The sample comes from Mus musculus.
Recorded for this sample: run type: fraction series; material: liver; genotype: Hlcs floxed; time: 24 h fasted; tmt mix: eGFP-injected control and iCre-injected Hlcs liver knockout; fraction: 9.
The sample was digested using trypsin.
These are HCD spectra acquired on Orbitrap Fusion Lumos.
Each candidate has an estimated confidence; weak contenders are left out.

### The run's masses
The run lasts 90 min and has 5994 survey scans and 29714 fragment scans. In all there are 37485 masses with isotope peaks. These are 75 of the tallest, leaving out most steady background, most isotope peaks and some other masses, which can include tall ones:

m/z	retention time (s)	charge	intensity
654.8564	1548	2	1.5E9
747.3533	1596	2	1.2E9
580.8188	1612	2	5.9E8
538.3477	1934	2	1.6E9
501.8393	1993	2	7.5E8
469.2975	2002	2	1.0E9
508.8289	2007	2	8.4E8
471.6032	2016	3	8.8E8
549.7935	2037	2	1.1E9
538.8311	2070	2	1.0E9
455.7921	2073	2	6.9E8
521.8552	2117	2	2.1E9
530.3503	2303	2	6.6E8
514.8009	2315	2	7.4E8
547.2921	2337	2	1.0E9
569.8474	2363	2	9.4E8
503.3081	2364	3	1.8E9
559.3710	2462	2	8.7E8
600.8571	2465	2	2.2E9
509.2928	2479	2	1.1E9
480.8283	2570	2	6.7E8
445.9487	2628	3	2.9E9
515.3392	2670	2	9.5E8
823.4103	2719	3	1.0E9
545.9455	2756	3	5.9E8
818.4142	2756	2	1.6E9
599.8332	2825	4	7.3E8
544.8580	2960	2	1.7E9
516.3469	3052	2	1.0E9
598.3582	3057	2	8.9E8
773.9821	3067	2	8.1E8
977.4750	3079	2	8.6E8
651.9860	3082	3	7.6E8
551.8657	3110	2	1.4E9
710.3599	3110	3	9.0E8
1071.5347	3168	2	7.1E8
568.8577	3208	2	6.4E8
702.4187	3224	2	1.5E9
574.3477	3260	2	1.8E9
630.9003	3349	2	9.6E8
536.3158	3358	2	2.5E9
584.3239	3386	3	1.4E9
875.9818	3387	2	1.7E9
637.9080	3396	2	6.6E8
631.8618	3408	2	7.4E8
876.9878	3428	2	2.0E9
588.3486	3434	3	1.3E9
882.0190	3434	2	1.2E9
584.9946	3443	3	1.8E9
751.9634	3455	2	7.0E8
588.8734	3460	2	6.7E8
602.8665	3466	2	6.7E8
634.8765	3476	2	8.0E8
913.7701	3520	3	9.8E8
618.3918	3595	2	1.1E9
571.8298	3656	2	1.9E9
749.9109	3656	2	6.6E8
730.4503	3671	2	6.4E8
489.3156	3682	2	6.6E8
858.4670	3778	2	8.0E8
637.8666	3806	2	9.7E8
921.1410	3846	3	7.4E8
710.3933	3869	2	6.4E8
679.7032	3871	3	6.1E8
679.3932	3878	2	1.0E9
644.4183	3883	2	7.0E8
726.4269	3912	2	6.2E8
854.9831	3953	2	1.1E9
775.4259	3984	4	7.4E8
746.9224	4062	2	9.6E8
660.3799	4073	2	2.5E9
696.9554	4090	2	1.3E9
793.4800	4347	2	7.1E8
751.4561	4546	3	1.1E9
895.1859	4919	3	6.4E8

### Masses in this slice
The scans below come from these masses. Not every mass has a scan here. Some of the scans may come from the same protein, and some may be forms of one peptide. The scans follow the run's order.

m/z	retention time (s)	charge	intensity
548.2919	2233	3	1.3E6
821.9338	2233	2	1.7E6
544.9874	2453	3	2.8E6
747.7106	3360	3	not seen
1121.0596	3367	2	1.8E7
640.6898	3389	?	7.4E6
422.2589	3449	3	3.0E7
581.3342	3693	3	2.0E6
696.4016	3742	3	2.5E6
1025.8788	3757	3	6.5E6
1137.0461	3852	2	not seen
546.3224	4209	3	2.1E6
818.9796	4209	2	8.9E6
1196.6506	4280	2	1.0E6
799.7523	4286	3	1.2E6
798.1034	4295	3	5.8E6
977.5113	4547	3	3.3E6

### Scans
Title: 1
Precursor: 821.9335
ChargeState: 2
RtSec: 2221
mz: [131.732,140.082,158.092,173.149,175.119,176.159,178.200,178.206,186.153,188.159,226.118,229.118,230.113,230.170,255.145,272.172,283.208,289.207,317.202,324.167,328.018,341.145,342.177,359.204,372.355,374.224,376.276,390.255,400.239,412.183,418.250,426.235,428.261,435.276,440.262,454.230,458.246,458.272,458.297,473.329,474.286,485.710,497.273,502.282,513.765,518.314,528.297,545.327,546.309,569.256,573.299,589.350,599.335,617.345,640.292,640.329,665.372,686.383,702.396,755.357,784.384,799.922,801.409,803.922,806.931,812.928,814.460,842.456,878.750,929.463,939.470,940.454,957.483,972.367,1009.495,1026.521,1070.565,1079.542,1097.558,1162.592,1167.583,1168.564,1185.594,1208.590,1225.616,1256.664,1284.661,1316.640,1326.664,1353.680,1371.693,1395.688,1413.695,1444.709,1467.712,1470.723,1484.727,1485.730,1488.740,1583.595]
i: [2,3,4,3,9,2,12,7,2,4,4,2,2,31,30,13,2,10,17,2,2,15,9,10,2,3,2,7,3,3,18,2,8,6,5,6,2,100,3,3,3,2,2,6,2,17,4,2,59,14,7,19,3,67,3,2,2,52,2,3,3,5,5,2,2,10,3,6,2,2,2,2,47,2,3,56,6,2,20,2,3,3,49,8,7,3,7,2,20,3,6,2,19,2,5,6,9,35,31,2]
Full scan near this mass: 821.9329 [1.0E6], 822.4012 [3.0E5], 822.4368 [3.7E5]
Call: (tmt)-STQAPQDIDVSPR (prob. 99%)
Identified fragments: 175.12 is y1, 272.17 is y2, 359.20 is y3, 458.27 is y4, 573.30 is y5, 686.38 is y6, 801.41 is y7, 929.46 is y8, 1026.52 is y9, 513.77 is y9(2+), 1097.56 is y10, 1225.62 is y11, 1326.66 is y12, 317.20 is b1, 418.25 is b2, 546.31 is b3, 617.35 is b4, 842.46 is b6, 957.48 is b7, 1070.57 is b8, 1185.59 is b9, 1284.66 is b10, 1371.69 is b11, 158.09 is y1-NH3, 255.15 is y2-NH3, 342.18 is y3-NH3, 440.26 is y4-H2O, 784.38 is y7-NH3, 1009.50 is y9-NH3, 1079.54 is y10-H2O, 1208.59 is y11-NH3, 400.24 is b2-H2O, 528.30 is b3-H2O, 599.34 is b4-H2O, 939.47 is b7-H2O, 940.45 is b7-NH3, 1167.58 is b9-H2O, 1168.56 is b9-NH3, 1353.68 is b11-H2O, 289.21 is a1, 390.26 is a2, 518.31 is a3, 589.35 is a4, 814.46 is a6, 1256.66 is a10, 812.93 is parent-H2O(2+), 226.12 is int(PQ), 229.12 is int(DI), 230.11 is int(TQ), 341.15 is int(PQD), 412.18 is int(APQD), 454.23 is int(PQDI), 569.26 is int(PQDID), 230.17 is intact tag

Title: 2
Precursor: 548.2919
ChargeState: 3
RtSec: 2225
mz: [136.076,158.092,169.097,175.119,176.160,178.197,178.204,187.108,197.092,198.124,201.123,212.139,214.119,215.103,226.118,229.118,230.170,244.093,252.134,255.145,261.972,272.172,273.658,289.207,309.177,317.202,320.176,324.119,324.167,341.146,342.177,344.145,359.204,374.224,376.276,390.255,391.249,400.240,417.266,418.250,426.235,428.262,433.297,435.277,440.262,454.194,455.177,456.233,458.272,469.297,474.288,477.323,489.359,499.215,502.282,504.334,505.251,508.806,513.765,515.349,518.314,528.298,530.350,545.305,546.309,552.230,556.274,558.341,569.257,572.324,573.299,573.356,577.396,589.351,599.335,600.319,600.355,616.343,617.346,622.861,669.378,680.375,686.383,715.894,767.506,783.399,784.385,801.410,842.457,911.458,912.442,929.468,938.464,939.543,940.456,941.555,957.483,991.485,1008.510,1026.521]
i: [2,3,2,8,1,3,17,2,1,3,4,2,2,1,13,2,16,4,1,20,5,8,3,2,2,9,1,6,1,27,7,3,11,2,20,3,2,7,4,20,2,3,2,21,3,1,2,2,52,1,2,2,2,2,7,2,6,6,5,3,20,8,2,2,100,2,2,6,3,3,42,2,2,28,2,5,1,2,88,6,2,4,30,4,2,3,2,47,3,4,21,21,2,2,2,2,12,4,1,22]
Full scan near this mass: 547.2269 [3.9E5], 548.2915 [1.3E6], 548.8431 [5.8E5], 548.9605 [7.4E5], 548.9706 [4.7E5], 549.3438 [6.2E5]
The same neutral mass as scan 1, in a different charge state and at about the same time. Recurring here: scan 1's y3, y4, y5, y6, y7, y8, y9 and y9(2+).
Call: (tmt)-STQAPQDIDVSPR (prob. 99%)
Identified fragments: 175.12 is y1, 272.17 is y2, 359.20 is y3, 458.27 is y4, 573.30 is y5, 686.38 is y6, 801.41 is y7, 929.47 is y8, 1026.52 is y9, 513.77 is y9(2+), 317.20 is b1, 418.25 is b2, 546.31 is b3, 617.35 is b4, 842.46 is b6, 957.48 is b7, 158.09 is y1-NH3, 255.15 is y2-NH3, 342.18 is y3-NH3, 440.26 is y4-H2O, 556.27 is y5-NH3, 783.40 is y7-H2O, 784.39 is y7-NH3, 911.46 is y8-H2O, 912.44 is y8-NH3, 456.23 is y8-H2O(2+), 1008.51 is y9-H2O, 505.25 is y9-NH3(2+), 400.24 is b2-H2O, 528.30 is b3-H2O, 599.34 is b4-H2O, 600.32 is b4-NH3, 940.46 is b7-NH3, 289.21 is a1, 390.26 is a2, 518.31 is a3, 589.35 is a4, 169.10 is int(AP), 187.11 is int(VS), 198.12 is int(PQ-CO), 201.12 is int(DI-CO), 215.10 is int(DV), 226.12 is int(PQ), 229.12 is int(DI), 244.09 is int(QD), 341.15 is int(PQD), 344.15 is int(DID), 569.26 is int(PQDID), 230.17 is intact tag

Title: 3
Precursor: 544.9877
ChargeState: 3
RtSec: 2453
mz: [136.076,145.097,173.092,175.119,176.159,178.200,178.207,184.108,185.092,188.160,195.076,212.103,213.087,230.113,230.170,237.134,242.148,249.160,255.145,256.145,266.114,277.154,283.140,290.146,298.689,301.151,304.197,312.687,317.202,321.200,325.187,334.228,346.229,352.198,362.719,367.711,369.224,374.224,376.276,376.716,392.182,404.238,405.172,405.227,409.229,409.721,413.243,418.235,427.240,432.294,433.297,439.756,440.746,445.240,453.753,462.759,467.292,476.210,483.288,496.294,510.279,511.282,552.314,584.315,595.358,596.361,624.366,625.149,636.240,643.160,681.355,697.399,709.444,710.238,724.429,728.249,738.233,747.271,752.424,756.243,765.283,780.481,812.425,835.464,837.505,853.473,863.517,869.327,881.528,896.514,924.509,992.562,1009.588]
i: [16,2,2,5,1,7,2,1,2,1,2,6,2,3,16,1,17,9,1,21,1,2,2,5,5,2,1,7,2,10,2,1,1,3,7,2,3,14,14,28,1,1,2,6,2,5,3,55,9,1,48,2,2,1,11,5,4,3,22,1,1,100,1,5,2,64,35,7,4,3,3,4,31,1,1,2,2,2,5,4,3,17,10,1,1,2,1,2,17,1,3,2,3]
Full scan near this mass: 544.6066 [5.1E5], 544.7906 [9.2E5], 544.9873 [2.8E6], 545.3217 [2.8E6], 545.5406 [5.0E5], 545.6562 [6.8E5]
Call: (tmt)-SGHIQTALYGK(tmt) (prob. 99%)
Identified fragments: 376.28 is y1, 433.30 is y2, 596.36 is y3, 709.44 is y4, 780.48 is y5, 881.53 is y6, 1009.59 is y7, 317.20 is b1, 374.22 is b2, 511.28 is b3, 256.15 is b3(2+), 624.37 is b4, 312.69 is b4(2+), 752.42 is b5, 376.72 is b5(2+), 853.47 is b6, 427.24 is b6(2+), 924.51 is b7, 462.76 is b7(2+), 863.52 is y6-H2O, 992.56 is y7-NH3, 496.29 is y7-H2O(2+), 367.71 is b5-H2O(2+), 835.46 is b6-H2O, 418.24 is b6-H2O(2+), 453.75 is b7-H2O(2+), 346.23 is a2, 483.29 is a3, 724.43 is a5, 896.51 is a7, 145.10 is int(TA-CO), 173.09 is int(TA), 212.10 is int(QT-H2O), 230.11 is int(QT), 242.15 is int(IQ), 249.16 is int(LY-CO), 277.15 is int(LY), 283.14 is int(QTA-H2O), 301.15 is int(QTA), 136.08 is Imm-Y, 230.17 is intact tag

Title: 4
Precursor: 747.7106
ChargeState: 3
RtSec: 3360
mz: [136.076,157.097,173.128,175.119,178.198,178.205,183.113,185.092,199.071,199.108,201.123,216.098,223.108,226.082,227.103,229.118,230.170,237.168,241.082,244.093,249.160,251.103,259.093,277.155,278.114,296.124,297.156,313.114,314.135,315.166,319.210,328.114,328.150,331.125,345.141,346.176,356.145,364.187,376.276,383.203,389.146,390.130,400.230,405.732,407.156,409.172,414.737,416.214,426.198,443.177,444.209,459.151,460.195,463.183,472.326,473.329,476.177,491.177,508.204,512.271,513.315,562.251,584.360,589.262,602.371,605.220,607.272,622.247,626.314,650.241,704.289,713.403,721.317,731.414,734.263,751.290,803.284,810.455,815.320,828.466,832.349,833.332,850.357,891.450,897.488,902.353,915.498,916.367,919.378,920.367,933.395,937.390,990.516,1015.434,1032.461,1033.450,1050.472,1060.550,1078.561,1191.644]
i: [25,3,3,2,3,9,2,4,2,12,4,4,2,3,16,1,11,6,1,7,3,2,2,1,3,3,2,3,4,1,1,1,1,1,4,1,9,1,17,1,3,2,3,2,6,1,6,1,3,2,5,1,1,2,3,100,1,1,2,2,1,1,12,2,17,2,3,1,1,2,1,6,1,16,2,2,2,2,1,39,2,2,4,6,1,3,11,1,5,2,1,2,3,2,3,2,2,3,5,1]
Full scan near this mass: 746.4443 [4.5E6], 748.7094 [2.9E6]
Call: VTNEYNESLLYSPEEPK(tmt) (prob. 99%)
Identified fragments: 376.28 is y1, 473.33 is y2, 237.17 is y2(2+), 602.37 is y3, 731.41 is y4, 828.47 is y5, 414.74 is y5(2+), 915.50 is y6, 1078.56 is y7, 1191.64 is y8, 201.12 is b2, 315.17 is b3, 444.21 is b4, 607.27 is b5, 721.32 is b6, 850.36 is b7, 937.39 is b8, 1050.47 is b9, 584.36 is y3-H2O, 713.40 is y4-H2O, 810.46 is y5-H2O, 405.73 is y5-H2O(2+), 897.49 is y6-H2O, 1060.55 is y7-H2O, 183.11 is b2-H2O, 297.16 is b3-H2O, 426.20 is b4-H2O, 589.26 is b5-H2O, 704.29 is b6-NH3, 832.35 is b7-H2O, 833.33 is b7-NH3, 919.38 is b8-H2O, 920.37 is b8-NH3, 1032.46 is b9-H2O, 1033.45 is b9-NH3, 173.13 is a2, 416.21 is a4, 157.10 is int(SP-CO), 185.09 is int(SP), 199.11 is int(PE-CO), 216.10 is int(TN), 223.11 is int(YS-CO), 226.08 is int(NE-H2O), 227.10 is int(PE), 241.08 is int(EE-H2O), 244.09 is int(NE), 249.16 is int(LY-CO), 251.10 is int(YS), 259.09 is int(EE), 277.16 is int(LY), 278.11 is int(YN), 296.12 is int(SPE-H2O), 313.11 is int(NES-H2O), 314.14 is int(SPE), 331.13 is int(NES), 345.14 is int(TNE), 346.18 is int(LYS-H2O), 356.15 is int(PEE), 364.19 is int(LYS), 389.15 is int(NEY-H2O), 407.16 is int(NEY), 443.18 is int(SPEE), 508.20 is int(TNEY), 136.08 is Imm-Y, 230.17 is intact tag

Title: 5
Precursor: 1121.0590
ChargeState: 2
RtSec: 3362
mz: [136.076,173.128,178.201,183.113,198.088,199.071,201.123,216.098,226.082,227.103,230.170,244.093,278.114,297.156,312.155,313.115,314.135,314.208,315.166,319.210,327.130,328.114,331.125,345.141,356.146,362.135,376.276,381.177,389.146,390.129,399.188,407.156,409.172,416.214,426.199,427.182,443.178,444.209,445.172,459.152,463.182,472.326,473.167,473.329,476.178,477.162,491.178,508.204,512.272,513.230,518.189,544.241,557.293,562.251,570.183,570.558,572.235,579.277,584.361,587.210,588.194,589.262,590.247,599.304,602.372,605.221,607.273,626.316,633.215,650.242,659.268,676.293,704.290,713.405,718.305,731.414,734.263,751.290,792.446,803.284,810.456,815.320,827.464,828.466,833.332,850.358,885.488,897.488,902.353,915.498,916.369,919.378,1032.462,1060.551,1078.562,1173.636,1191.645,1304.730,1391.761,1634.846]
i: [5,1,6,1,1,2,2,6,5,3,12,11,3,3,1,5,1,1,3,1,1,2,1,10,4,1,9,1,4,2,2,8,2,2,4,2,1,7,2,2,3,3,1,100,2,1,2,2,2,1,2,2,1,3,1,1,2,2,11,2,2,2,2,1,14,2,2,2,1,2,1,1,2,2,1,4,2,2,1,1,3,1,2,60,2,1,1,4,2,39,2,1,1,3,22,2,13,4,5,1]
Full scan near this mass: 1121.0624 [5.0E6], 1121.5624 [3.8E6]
The same neutral mass as scan 4, at another charge and at about the same time. Recurring here: scan 4's y1, y2, y3, y4, y5, y6, y7 and y8.
Call: VTNEYNESLLYSPEEPK(tmt) (prob. 99%)
Identified fragments: 376.28 is y1, 473.33 is y2, 602.37 is y3, 731.41 is y4, 828.47 is y5, 915.50 is y6, 1078.56 is y7, 1191.65 is y8, 1304.73 is y9, 1391.76 is y10, 1634.85 is y12, 201.12 is b2, 315.17 is b3, 444.21 is b4, 607.27 is b5, 850.36 is b7, 584.36 is y3-H2O, 713.41 is y4-H2O, 810.46 is y5-H2O, 897.49 is y6-H2O, 1060.55 is y7-H2O, 1173.64 is y8-H2O, 183.11 is b2-H2O, 297.16 is b3-H2O, 426.20 is b4-H2O, 427.18 is b4-NH3, 589.26 is b5-H2O, 590.25 is b5-NH3, 704.29 is b6-NH3, 833.33 is b7-NH3, 919.38 is b8-H2O, 1032.46 is b9-H2O, 173.13 is a2, 416.21 is a4, 579.28 is a5, 198.09 is int(TN-H2O), 216.10 is int(TN), 226.08 is int(NE-H2O), 227.10 is int(PE), 244.09 is int(NE), 278.11 is int(YN), 313.12 is int(NES-H2O), 314.14 is int(SPE), 314.21 is int(SLL), 327.13 is int(TNE-H2O), 331.13 is int(NES), 345.14 is int(TNE), 356.15 is int(PEE), 389.15 is int(NEY-H2O), 407.16 is int(NEY), 443.18 is int(SPEE), 508.20 is int(TNEY), 136.08 is Imm-Y, 230.17 is intact tag

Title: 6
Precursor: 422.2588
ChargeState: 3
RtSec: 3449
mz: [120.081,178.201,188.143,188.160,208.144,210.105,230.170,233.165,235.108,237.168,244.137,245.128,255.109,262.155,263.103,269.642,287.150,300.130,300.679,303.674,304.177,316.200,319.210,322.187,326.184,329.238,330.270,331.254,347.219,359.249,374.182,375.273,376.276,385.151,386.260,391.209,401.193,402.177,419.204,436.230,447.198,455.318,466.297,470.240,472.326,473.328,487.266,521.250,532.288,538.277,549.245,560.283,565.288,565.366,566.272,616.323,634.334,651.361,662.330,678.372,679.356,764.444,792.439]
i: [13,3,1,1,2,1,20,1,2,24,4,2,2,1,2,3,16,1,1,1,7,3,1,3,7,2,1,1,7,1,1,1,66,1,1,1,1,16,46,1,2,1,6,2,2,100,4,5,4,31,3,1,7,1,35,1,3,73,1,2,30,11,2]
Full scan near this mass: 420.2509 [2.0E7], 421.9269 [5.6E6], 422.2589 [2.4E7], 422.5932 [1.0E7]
Call: FRDFLLPK(tmt) (prob. 99%)
Identified fragments: 376.28 is y1, 473.33 is y2, 237.17 is y2(2+), 304.18 is b2, 419.20 is b3, 210.11 is b3(2+), 566.27 is b4, 679.36 is b5, 792.44 is b6, 359.25 is y1-NH3, 455.32 is y2-H2O, 287.15 is b2-NH3, 401.19 is b3-H2O, 402.18 is b3-NH3, 549.25 is b4-NH3, 662.33 is b5-NH3, 391.21 is a3, 538.28 is a4, 651.36 is a5, 764.44 is a6, 235.11 is int(DF-CO), 263.10 is int(DF), 532.29 is int(RDFL), 120.08 is Imm-F, 230.17 is intact tag

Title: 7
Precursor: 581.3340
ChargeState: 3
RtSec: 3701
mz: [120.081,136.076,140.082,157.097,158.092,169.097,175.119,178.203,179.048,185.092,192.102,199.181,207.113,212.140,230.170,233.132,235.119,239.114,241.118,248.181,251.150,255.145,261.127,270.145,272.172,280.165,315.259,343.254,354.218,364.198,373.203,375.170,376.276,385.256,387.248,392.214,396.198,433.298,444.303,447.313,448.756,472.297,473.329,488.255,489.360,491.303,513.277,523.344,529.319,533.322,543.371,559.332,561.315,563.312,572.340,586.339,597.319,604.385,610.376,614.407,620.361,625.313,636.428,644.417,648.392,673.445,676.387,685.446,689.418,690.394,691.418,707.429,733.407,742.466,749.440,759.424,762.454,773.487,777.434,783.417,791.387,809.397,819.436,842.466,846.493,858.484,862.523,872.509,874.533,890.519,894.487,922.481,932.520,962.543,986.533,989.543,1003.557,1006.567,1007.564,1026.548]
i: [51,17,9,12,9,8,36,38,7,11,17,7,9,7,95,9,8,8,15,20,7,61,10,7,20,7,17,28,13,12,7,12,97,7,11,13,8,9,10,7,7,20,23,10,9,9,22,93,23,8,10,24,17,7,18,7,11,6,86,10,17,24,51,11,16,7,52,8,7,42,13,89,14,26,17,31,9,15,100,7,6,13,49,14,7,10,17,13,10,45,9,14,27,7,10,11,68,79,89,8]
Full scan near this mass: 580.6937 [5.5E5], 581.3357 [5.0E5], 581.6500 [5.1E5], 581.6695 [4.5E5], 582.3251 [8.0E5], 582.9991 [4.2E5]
Call: M(ox)LNIHPSLLPSFK(tmt) (prob. 99%)
Identified fragments: 376.28 is y1, 523.34 is y2, 610.38 is y3, 707.43 is y4, 354.22 is y4(2+), 261.13 is b2, 375.17 is b3, 488.26 is b4, 625.31 is b5, 809.40 is b7, 922.48 is b8, 689.42 is y4-H2O, 561.32 is b5-CH4SO, 791.39 is b7-H2O, 396.20 is b7-H2O(2+), 858.48 is b8-CH4SO, 233.13 is a2, 597.32 is a5, 894.49 is a8, 120.08 is Imm-F, 230.17 is intact tag

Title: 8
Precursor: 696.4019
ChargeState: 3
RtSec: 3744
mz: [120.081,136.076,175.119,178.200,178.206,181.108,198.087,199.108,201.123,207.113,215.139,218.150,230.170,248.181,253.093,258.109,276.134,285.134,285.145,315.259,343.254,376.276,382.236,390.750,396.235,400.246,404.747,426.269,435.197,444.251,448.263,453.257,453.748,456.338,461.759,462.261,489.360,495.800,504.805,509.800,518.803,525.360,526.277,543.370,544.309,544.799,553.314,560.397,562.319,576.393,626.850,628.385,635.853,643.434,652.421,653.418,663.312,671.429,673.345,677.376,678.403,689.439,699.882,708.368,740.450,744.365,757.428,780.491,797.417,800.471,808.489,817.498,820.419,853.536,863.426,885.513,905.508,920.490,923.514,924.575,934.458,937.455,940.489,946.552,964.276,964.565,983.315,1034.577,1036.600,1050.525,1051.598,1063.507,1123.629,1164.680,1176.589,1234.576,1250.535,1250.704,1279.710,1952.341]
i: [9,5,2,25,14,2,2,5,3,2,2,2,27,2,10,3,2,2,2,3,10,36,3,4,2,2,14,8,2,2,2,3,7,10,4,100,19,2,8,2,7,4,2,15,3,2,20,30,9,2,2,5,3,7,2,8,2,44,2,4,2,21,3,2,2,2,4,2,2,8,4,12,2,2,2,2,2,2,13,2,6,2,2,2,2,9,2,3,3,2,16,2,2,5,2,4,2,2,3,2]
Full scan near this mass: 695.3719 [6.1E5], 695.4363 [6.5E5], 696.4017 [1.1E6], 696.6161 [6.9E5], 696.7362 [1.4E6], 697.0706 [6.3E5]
Call: (tmt)-LLSQHDISFQEALK(tmt) (prob. 99%)
Identified fragments: 376.28 is y1, 489.36 is y2, 560.40 is y3, 689.44 is y4, 817.50 is y5, 964.57 is y6, 1051.60 is y7, 1164.68 is y8, 1279.71 is y9, 343.25 is b1, 456.34 is b2, 543.37 is b3, 671.43 is b4, 808.49 is b5, 404.75 is b5(2+), 923.51 is b6, 462.26 is b6(2+), 1036.60 is b7, 518.80 is b7(2+), 1123.63 is b8, 562.32 is b8(2+), 635.85 is b9(2+), 699.88 is b10(2+), 800.47 is y5-NH3, 400.25 is y5-H2O(2+), 946.55 is y6-H2O, 1034.58 is y7-NH3, 525.36 is b3-H2O, 653.42 is b4-H2O, 396.24 is b5-NH3(2+), 905.51 is b6-H2O, 453.26 is b6-H2O(2+), 453.75 is b6-NH3(2+), 509.80 is b7-H2O(2+), 553.31 is b8-H2O(2+), 626.85 is b9-H2O(2+), 315.26 is a1, 643.43 is a4, 780.49 is a5, 201.12 is int(LS), 253.09 is int(HD), 258.11 is int(QE), 276.13 is int(FQ), 120.08 is Imm-F, 230.17 is intact tag

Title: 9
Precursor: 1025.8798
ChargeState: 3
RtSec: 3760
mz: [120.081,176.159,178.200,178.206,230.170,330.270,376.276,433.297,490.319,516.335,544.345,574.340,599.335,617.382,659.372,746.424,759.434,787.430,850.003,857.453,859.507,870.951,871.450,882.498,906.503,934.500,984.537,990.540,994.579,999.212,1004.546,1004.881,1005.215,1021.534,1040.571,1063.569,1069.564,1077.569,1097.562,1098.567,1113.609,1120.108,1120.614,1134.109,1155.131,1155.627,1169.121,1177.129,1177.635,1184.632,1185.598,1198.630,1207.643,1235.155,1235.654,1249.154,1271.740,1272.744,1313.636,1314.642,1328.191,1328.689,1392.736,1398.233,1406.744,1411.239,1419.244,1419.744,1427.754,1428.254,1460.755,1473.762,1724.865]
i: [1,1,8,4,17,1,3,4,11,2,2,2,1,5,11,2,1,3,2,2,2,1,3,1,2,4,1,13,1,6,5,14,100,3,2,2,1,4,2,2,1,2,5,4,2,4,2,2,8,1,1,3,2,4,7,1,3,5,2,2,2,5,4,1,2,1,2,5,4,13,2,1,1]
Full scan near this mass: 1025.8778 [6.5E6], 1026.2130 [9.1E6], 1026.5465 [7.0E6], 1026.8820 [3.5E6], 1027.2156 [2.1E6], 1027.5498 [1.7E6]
Call: unassigned

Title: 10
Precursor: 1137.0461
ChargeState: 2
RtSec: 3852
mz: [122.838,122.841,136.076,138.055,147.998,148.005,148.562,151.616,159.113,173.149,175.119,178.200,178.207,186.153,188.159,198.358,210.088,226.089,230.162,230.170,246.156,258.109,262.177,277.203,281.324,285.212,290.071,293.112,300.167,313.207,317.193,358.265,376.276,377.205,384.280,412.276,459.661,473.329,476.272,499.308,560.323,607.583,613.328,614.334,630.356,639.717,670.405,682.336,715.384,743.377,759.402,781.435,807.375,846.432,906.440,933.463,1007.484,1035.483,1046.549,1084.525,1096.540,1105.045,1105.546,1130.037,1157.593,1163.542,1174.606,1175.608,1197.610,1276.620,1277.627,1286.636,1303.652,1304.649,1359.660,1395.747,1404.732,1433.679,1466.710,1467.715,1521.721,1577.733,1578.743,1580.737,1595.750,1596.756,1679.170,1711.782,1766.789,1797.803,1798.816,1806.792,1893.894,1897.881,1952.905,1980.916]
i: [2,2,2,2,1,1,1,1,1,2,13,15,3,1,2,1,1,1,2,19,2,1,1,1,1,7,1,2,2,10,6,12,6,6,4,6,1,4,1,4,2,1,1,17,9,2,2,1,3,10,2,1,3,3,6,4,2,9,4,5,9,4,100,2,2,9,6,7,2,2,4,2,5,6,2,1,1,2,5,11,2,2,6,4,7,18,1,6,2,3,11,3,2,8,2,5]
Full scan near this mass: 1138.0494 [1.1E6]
Call: (tmt)-M(ox)VSDEYEQLSSEALEAAR (prob. 99%)
Identified fragments: 175.12 is y1, 246.16 is y2, 317.19 is y3, 630.36 is y6, 759.40 is y7, 846.43 is y8, 933.46 is y9, 1046.55 is y10, 1174.61 is y11, 1303.65 is y12, 1466.71 is y13, 1595.75 is y14, 1797.80 is y16, 377.21 is b1, 476.27 is b2, 807.38 is b5, 300.17 is y3-NH3, 613.33 is y6-NH3, 1577.73 is y14-H2O, 412.28 is b2-CH4SO, 499.31 is b3-CH4SO, 614.33 is b4-CH4SO, 743.38 is b5-CH4SO, 906.44 is b6-CH4SO, 1035.48 is b7-CH4SO, 1163.54 is b8-CH4SO, 1276.62 is b9-CH4SO, 1105.05 is parent-CH4SO(2+), 136.08 is Imm-Y, 230.17 is intact tag, 1175.61 is y11 M+1, 1304.65 is y12 M+1

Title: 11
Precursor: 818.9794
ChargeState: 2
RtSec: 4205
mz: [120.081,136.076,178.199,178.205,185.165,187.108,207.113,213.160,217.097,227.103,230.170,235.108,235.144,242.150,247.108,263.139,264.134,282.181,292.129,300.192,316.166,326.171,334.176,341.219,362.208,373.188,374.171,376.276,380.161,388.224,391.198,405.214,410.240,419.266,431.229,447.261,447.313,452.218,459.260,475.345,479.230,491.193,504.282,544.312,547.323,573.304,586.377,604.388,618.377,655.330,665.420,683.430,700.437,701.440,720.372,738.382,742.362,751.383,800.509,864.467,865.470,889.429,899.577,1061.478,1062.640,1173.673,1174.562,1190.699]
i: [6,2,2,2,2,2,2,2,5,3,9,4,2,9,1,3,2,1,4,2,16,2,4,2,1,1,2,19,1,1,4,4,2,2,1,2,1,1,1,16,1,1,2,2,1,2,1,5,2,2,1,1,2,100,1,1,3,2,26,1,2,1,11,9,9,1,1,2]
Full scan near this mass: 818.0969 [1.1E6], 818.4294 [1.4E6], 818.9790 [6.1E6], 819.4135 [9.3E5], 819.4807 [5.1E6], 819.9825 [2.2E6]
Call: FSVLQYVVPEVK(tmt) (prob. 99%)
Identified fragments: 376.28 is y1, 475.35 is y2, 604.39 is y3, 701.44 is y4, 800.51 is y5, 899.58 is y6, 1062.64 is y7, 1190.70 is y8, 235.11 is b2, 334.18 is b3, 447.26 is b4, 738.38 is b6, 586.38 is y3-H2O, 683.43 is y4-H2O, 1173.67 is y8-NH3, 217.10 is b2-H2O, 316.17 is b3-H2O, 720.37 is b6-H2O, 207.11 is a2, 419.27 is a4, 185.17 is int(VL-CO), 187.11 is int(SV), 213.16 is int(VL), 227.10 is int(PE), 235.14 is int(YV-CO), 242.15 is int(LQ), 263.14 is int(YV), 264.13 is int(QY-CO), 282.18 is int(SVL-H2O), 292.13 is int(QY), 300.19 is int(SVL), 326.17 is int(VPE), 341.22 is int(VLQ), 362.21 is int(YVV), 391.20 is int(QYV), 405.21 is int(LQY), 459.26 is int(YVVP), 504.28 is int(VLQY), 120.08 is Imm-F, 136.08 is Imm-Y, 230.17 is intact tag

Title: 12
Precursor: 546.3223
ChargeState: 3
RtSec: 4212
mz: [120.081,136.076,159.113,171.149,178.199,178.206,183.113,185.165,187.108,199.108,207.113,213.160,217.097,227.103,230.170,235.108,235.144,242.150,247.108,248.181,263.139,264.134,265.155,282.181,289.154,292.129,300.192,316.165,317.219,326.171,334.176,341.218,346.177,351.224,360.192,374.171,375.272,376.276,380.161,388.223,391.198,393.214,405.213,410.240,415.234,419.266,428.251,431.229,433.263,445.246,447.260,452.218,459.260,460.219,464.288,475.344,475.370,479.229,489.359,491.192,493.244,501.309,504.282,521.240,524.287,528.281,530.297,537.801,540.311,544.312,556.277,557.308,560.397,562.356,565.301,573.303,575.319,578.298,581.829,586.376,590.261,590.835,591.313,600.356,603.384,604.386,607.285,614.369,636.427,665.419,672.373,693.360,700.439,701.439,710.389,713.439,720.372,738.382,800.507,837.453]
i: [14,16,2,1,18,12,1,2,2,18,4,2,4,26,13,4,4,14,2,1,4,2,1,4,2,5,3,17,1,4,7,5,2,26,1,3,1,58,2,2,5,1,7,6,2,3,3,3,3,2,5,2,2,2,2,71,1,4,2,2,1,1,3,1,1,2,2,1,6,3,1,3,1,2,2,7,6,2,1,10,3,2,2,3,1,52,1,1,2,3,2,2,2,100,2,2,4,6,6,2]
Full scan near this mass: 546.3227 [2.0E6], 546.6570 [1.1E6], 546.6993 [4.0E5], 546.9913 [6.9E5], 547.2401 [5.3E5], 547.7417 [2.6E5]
Same neutral mass as scan 11, in a different charge state and at about the same time. The peaks in common include scan 11's b3, b4, b6, y1, y2, y3, y4 and y5.
Call: FSVLQYVVPEVK(tmt) (prob. 99%)
Identified fragments: 376.28 is y1, 475.34 is y2, 604.39 is y3, 701.44 is y4, 351.22 is y4(2+), 800.51 is y5, 235.11 is b2, 334.18 is b3, 447.26 is b4, 575.32 is b5, 738.38 is b6, 837.45 is b7, 586.38 is y3-H2O, 217.10 is b2-H2O, 316.17 is b3-H2O, 557.31 is b5-H2O, 720.37 is b6-H2O, 207.11 is a2, 419.27 is a4, 710.39 is a6, 159.11 is int(SV-CO), 185.17 is int(VL-CO), 187.11 is int(SV), 199.11 is int(PE-CO), 213.16 is int(VL), 227.10 is int(PE), 235.14 is int(YV-CO), 242.15 is int(LQ), 263.14 is int(YV), 264.13 is int(QY-CO), 282.18 is int(SVL-H2O), 292.13 is int(QY), 300.19 is int(SVL), 326.17 is int(VPE), 341.22 is int(VLQ), 391.20 is int(QYV), 405.21 is int(LQY), 428.25 is int(SVLQ), 459.26 is int(YVVP), 504.28 is int(VLQY), 120.08 is Imm-F, 136.08 is Imm-Y, 230.17 is intact tag

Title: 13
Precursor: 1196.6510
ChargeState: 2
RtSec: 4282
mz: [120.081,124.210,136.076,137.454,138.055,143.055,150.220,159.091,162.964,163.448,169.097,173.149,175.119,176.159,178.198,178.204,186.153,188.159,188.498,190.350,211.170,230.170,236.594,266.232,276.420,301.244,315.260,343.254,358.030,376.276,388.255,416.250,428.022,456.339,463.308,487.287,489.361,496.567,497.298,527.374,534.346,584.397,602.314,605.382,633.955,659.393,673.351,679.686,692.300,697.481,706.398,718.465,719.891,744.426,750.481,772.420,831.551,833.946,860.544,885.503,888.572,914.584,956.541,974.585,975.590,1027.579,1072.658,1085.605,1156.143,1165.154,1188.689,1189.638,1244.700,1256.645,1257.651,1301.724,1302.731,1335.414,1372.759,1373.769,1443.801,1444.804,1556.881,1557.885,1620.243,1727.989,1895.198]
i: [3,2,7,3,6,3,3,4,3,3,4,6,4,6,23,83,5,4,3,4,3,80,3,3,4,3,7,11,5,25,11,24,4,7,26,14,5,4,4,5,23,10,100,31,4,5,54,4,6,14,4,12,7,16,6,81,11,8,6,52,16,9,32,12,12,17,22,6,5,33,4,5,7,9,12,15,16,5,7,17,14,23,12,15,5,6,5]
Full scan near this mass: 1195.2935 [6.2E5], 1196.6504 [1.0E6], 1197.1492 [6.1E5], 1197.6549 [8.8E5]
Call: (tmt)-WADAVIAAGGDGTM(ox)LLAASK(tmt) (prob. 99%)
Identified fragments: 376.28 is y1, 463.31 is y2, 534.35 is y3, 605.38 is y4, 718.47 is y5, 831.55 is y6, 416.25 is b1, 487.29 is b2, 602.31 is b3, 673.35 is b4, 772.42 is b5, 885.50 is b6, 956.54 is b7, 1027.58 is b8, 1256.65 is b11, 914.58 is y7-CH4SO, 1072.66 is y9-CH4SO, 1244.70 is y11-CH4SO, 1301.72 is y12-CH4SO, 1372.76 is y13-CH4SO, 1443.80 is y14-CH4SO, 1556.88 is y15-CH4SO, 388.26 is a1, 744.43 is a5, 159.09 is Imm-W, 230.17 is intact tag, 1257.65 is b11 M+1, 1302.73 is y12-CH4SO M+1, 1444.80 is y14-CH4SO M+1, 1557.89 is y15-CH4SO M+1

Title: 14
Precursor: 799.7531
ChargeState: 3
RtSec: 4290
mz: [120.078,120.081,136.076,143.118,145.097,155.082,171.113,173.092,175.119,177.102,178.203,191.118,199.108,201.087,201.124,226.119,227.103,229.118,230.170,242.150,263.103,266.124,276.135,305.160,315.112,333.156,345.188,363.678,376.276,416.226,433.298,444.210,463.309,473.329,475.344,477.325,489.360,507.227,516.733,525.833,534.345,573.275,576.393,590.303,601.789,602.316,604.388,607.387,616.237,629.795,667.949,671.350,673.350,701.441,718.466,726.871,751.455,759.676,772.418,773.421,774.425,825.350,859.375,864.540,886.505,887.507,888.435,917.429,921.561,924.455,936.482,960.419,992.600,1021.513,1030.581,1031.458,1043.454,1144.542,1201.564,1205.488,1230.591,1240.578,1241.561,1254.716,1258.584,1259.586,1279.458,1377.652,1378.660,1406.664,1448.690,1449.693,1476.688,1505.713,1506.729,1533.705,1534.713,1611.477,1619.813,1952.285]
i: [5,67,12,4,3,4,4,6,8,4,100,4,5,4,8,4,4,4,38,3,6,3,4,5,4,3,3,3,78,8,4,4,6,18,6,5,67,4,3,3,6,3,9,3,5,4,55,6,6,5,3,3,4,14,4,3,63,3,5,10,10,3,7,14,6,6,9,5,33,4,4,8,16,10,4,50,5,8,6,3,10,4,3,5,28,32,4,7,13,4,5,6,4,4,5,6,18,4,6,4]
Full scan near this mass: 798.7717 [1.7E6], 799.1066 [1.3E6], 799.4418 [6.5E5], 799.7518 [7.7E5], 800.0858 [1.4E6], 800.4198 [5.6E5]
Call: ATSRPGC(cam)SVDLGGFAGLFDLK(tmt) (prob. 99%)
Identified fragments: 376.28 is y1, 489.36 is y2, 604.39 is y3, 751.46 is y4, 864.54 is y5, 921.56 is y6, 992.60 is y7, 173.09 is b2, 416.23 is b4, 1031.46 is b10, 1144.54 is b11, 1201.56 is b12, 1258.58 is b13, 629.80 is b13(2+), 1476.69 is b15, 1533.71 is b16, 155.08 is b2-H2O, 507.23 is b10-H2O(2+), 1240.58 is b13-H2O, 1241.56 is b13-NH3, 888.44 is b18-H2O(2+), 145.10 is a2, 1230.59 is a13, 1448.69 is a15, 1505.71 is a16, 143.12 is int(LG-CO), 171.11 is int(LG), 201.12 is int(DL-CO), 229.12 is int(DL), 242.15 is int(AGL), 263.10 is int(FD), 276.14 is int(GFA), 315.11 is int(PGC(cam)), 333.16 is int(GGFA), 345.19 is int(TSR), 616.24 is int(PGC(cam)SVD), 120.08 is Imm-F, 230.17 is intact tag, 1259.59 is b13 M+1, 1449.69 is a15 M+1, 1506.73 is a16 M+1

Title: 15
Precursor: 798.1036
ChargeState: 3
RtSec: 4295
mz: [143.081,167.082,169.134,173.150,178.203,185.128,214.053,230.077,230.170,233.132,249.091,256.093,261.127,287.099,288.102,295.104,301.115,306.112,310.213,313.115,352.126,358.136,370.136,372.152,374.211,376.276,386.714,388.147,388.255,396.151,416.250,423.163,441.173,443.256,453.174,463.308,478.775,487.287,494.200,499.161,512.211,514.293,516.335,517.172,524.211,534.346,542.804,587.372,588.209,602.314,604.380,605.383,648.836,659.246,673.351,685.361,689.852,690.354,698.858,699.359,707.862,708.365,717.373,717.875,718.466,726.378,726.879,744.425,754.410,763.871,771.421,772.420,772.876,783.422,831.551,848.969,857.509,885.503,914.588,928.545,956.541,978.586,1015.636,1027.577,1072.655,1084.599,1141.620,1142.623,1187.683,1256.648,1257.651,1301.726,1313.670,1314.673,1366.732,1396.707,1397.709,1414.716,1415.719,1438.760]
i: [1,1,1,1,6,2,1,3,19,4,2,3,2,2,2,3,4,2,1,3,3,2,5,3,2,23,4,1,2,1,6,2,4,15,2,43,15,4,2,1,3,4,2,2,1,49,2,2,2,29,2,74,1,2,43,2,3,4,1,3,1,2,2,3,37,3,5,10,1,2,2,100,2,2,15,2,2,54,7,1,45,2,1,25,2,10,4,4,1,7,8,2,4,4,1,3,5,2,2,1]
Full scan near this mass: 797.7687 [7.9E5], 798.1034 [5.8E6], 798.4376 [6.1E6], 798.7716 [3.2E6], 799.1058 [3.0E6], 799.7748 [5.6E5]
The same neutral mass as scan 13, in a different charge state and at about the same time. Recurring here: that scan's b8, b11, y1, y2, y3, y4, y5 and y6.
Call: (tmt)-WADAVIAAGGDGTM(ox)LLAASK(tmt) (prob. 99%)
Identified fragments: 376.28 is y1, 463.31 is y2, 534.35 is y3, 605.38 is y4, 718.47 is y5, 831.55 is y6, 978.59 is y7, 754.41 is y14(2+), 416.25 is b1, 487.29 is b2, 602.31 is b3, 673.35 is b4, 772.42 is b5, 885.50 is b6, 956.54 is b7, 1027.58 is b8, 1084.60 is b9, 1141.62 is b10, 1256.65 is b11, 1313.67 is b12, 1414.72 is b13, 516.34 is y3-H2O, 587.37 is y4-H2O, 914.59 is y7-CH4SO, 1015.64 is y8-CH4SO, 1072.66 is y9-CH4SO, 1187.68 is y10-CH4SO, 1301.73 is y12-CH4SO, 1396.71 is b13-H2O, 388.26 is a1, 744.43 is a5, 857.51 is a6, 928.55 is a7, 143.08 is int(AA), 185.13 is int(IA), 230.08 is int(GGD), 233.13 is int(M(ox)L-CO), 249.09 is int(TM(ox)), 261.13 is int(M(ox)L), 287.10 is int(GGDG), 288.10 is int(GTM(ox)-H2O), 301.12 is int(AGGD), 306.11 is int(GTM(ox)), 374.21 is int(M(ox)LL), 230.17 is intact tag, 1142.62 is b10 M+1, 1257.65 is b11 M+1, 1314.67 is b12 M+1, 1415.72 is b13 M+1

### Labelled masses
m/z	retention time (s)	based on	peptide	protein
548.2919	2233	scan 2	(tmt)-STQAPQDIDVSPR	Cyp2a5
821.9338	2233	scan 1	(tmt)-STQAPQDIDVSPR	Cyp2a5
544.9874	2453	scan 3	(tmt)-SGHIQTALYGK(tmt)	Abhd2
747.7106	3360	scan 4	VTNEYNESLLYSPEEPK(tmt)	Nadk2
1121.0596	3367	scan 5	VTNEYNESLLYSPEEPK(tmt)	Nadk2
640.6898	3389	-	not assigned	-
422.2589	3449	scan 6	FRDFLLPK(tmt)	Cyp2a5 (or a close relative)
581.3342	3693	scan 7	M(ox)LNIHPSLLPSFK(tmt)	Gart
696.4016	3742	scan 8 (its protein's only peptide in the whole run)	(tmt)-LLSQHDISFQEALK(tmt)	Pde12 (rests on one peptide)
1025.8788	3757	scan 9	not assigned	-
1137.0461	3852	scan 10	(tmt)-M(ox)VSDEYEQLSSEALEAAR	Rpl10l (or a close relative)
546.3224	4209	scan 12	FSVLQYVVPEVK(tmt)	Eif3a
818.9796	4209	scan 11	FSVLQYVVPEVK(tmt)	Eif3a
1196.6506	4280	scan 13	(tmt)-WADAVIAAGGDGTM(ox)LLAASK(tmt)	Nadk2
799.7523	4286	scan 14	ATSRPGC(cam)SVDLGGFAGLFDLK(tmt)	Gart
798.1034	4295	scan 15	(tmt)-WADAVIAAGGDGTM(ox)LLAASK(tmt)	Nadk2
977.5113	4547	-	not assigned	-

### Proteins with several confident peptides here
- Scans 1, 2 and 6: 2 peptides of Cytochrome P450 2A5 (Cyp2a5, P20852). These scans cover residues 380-387 and 464-476 of its 494 residues. 1 of the peptides could also come from a close relative.
- Scans 4, 5, 13 and 15: 2 peptides of NAD kinase 2, mitochondrial (Nadk2, Q8C5H8). These scans cover residues 139-158 and 366-382 of its 452 residues.
- Scans 7 and 14: 2 peptides of Trifunctional purine biosynthetic protein adenosine-3 (Gart, Q64737). These scans cover residues 460-480 and 911-923 of its 1010 residues.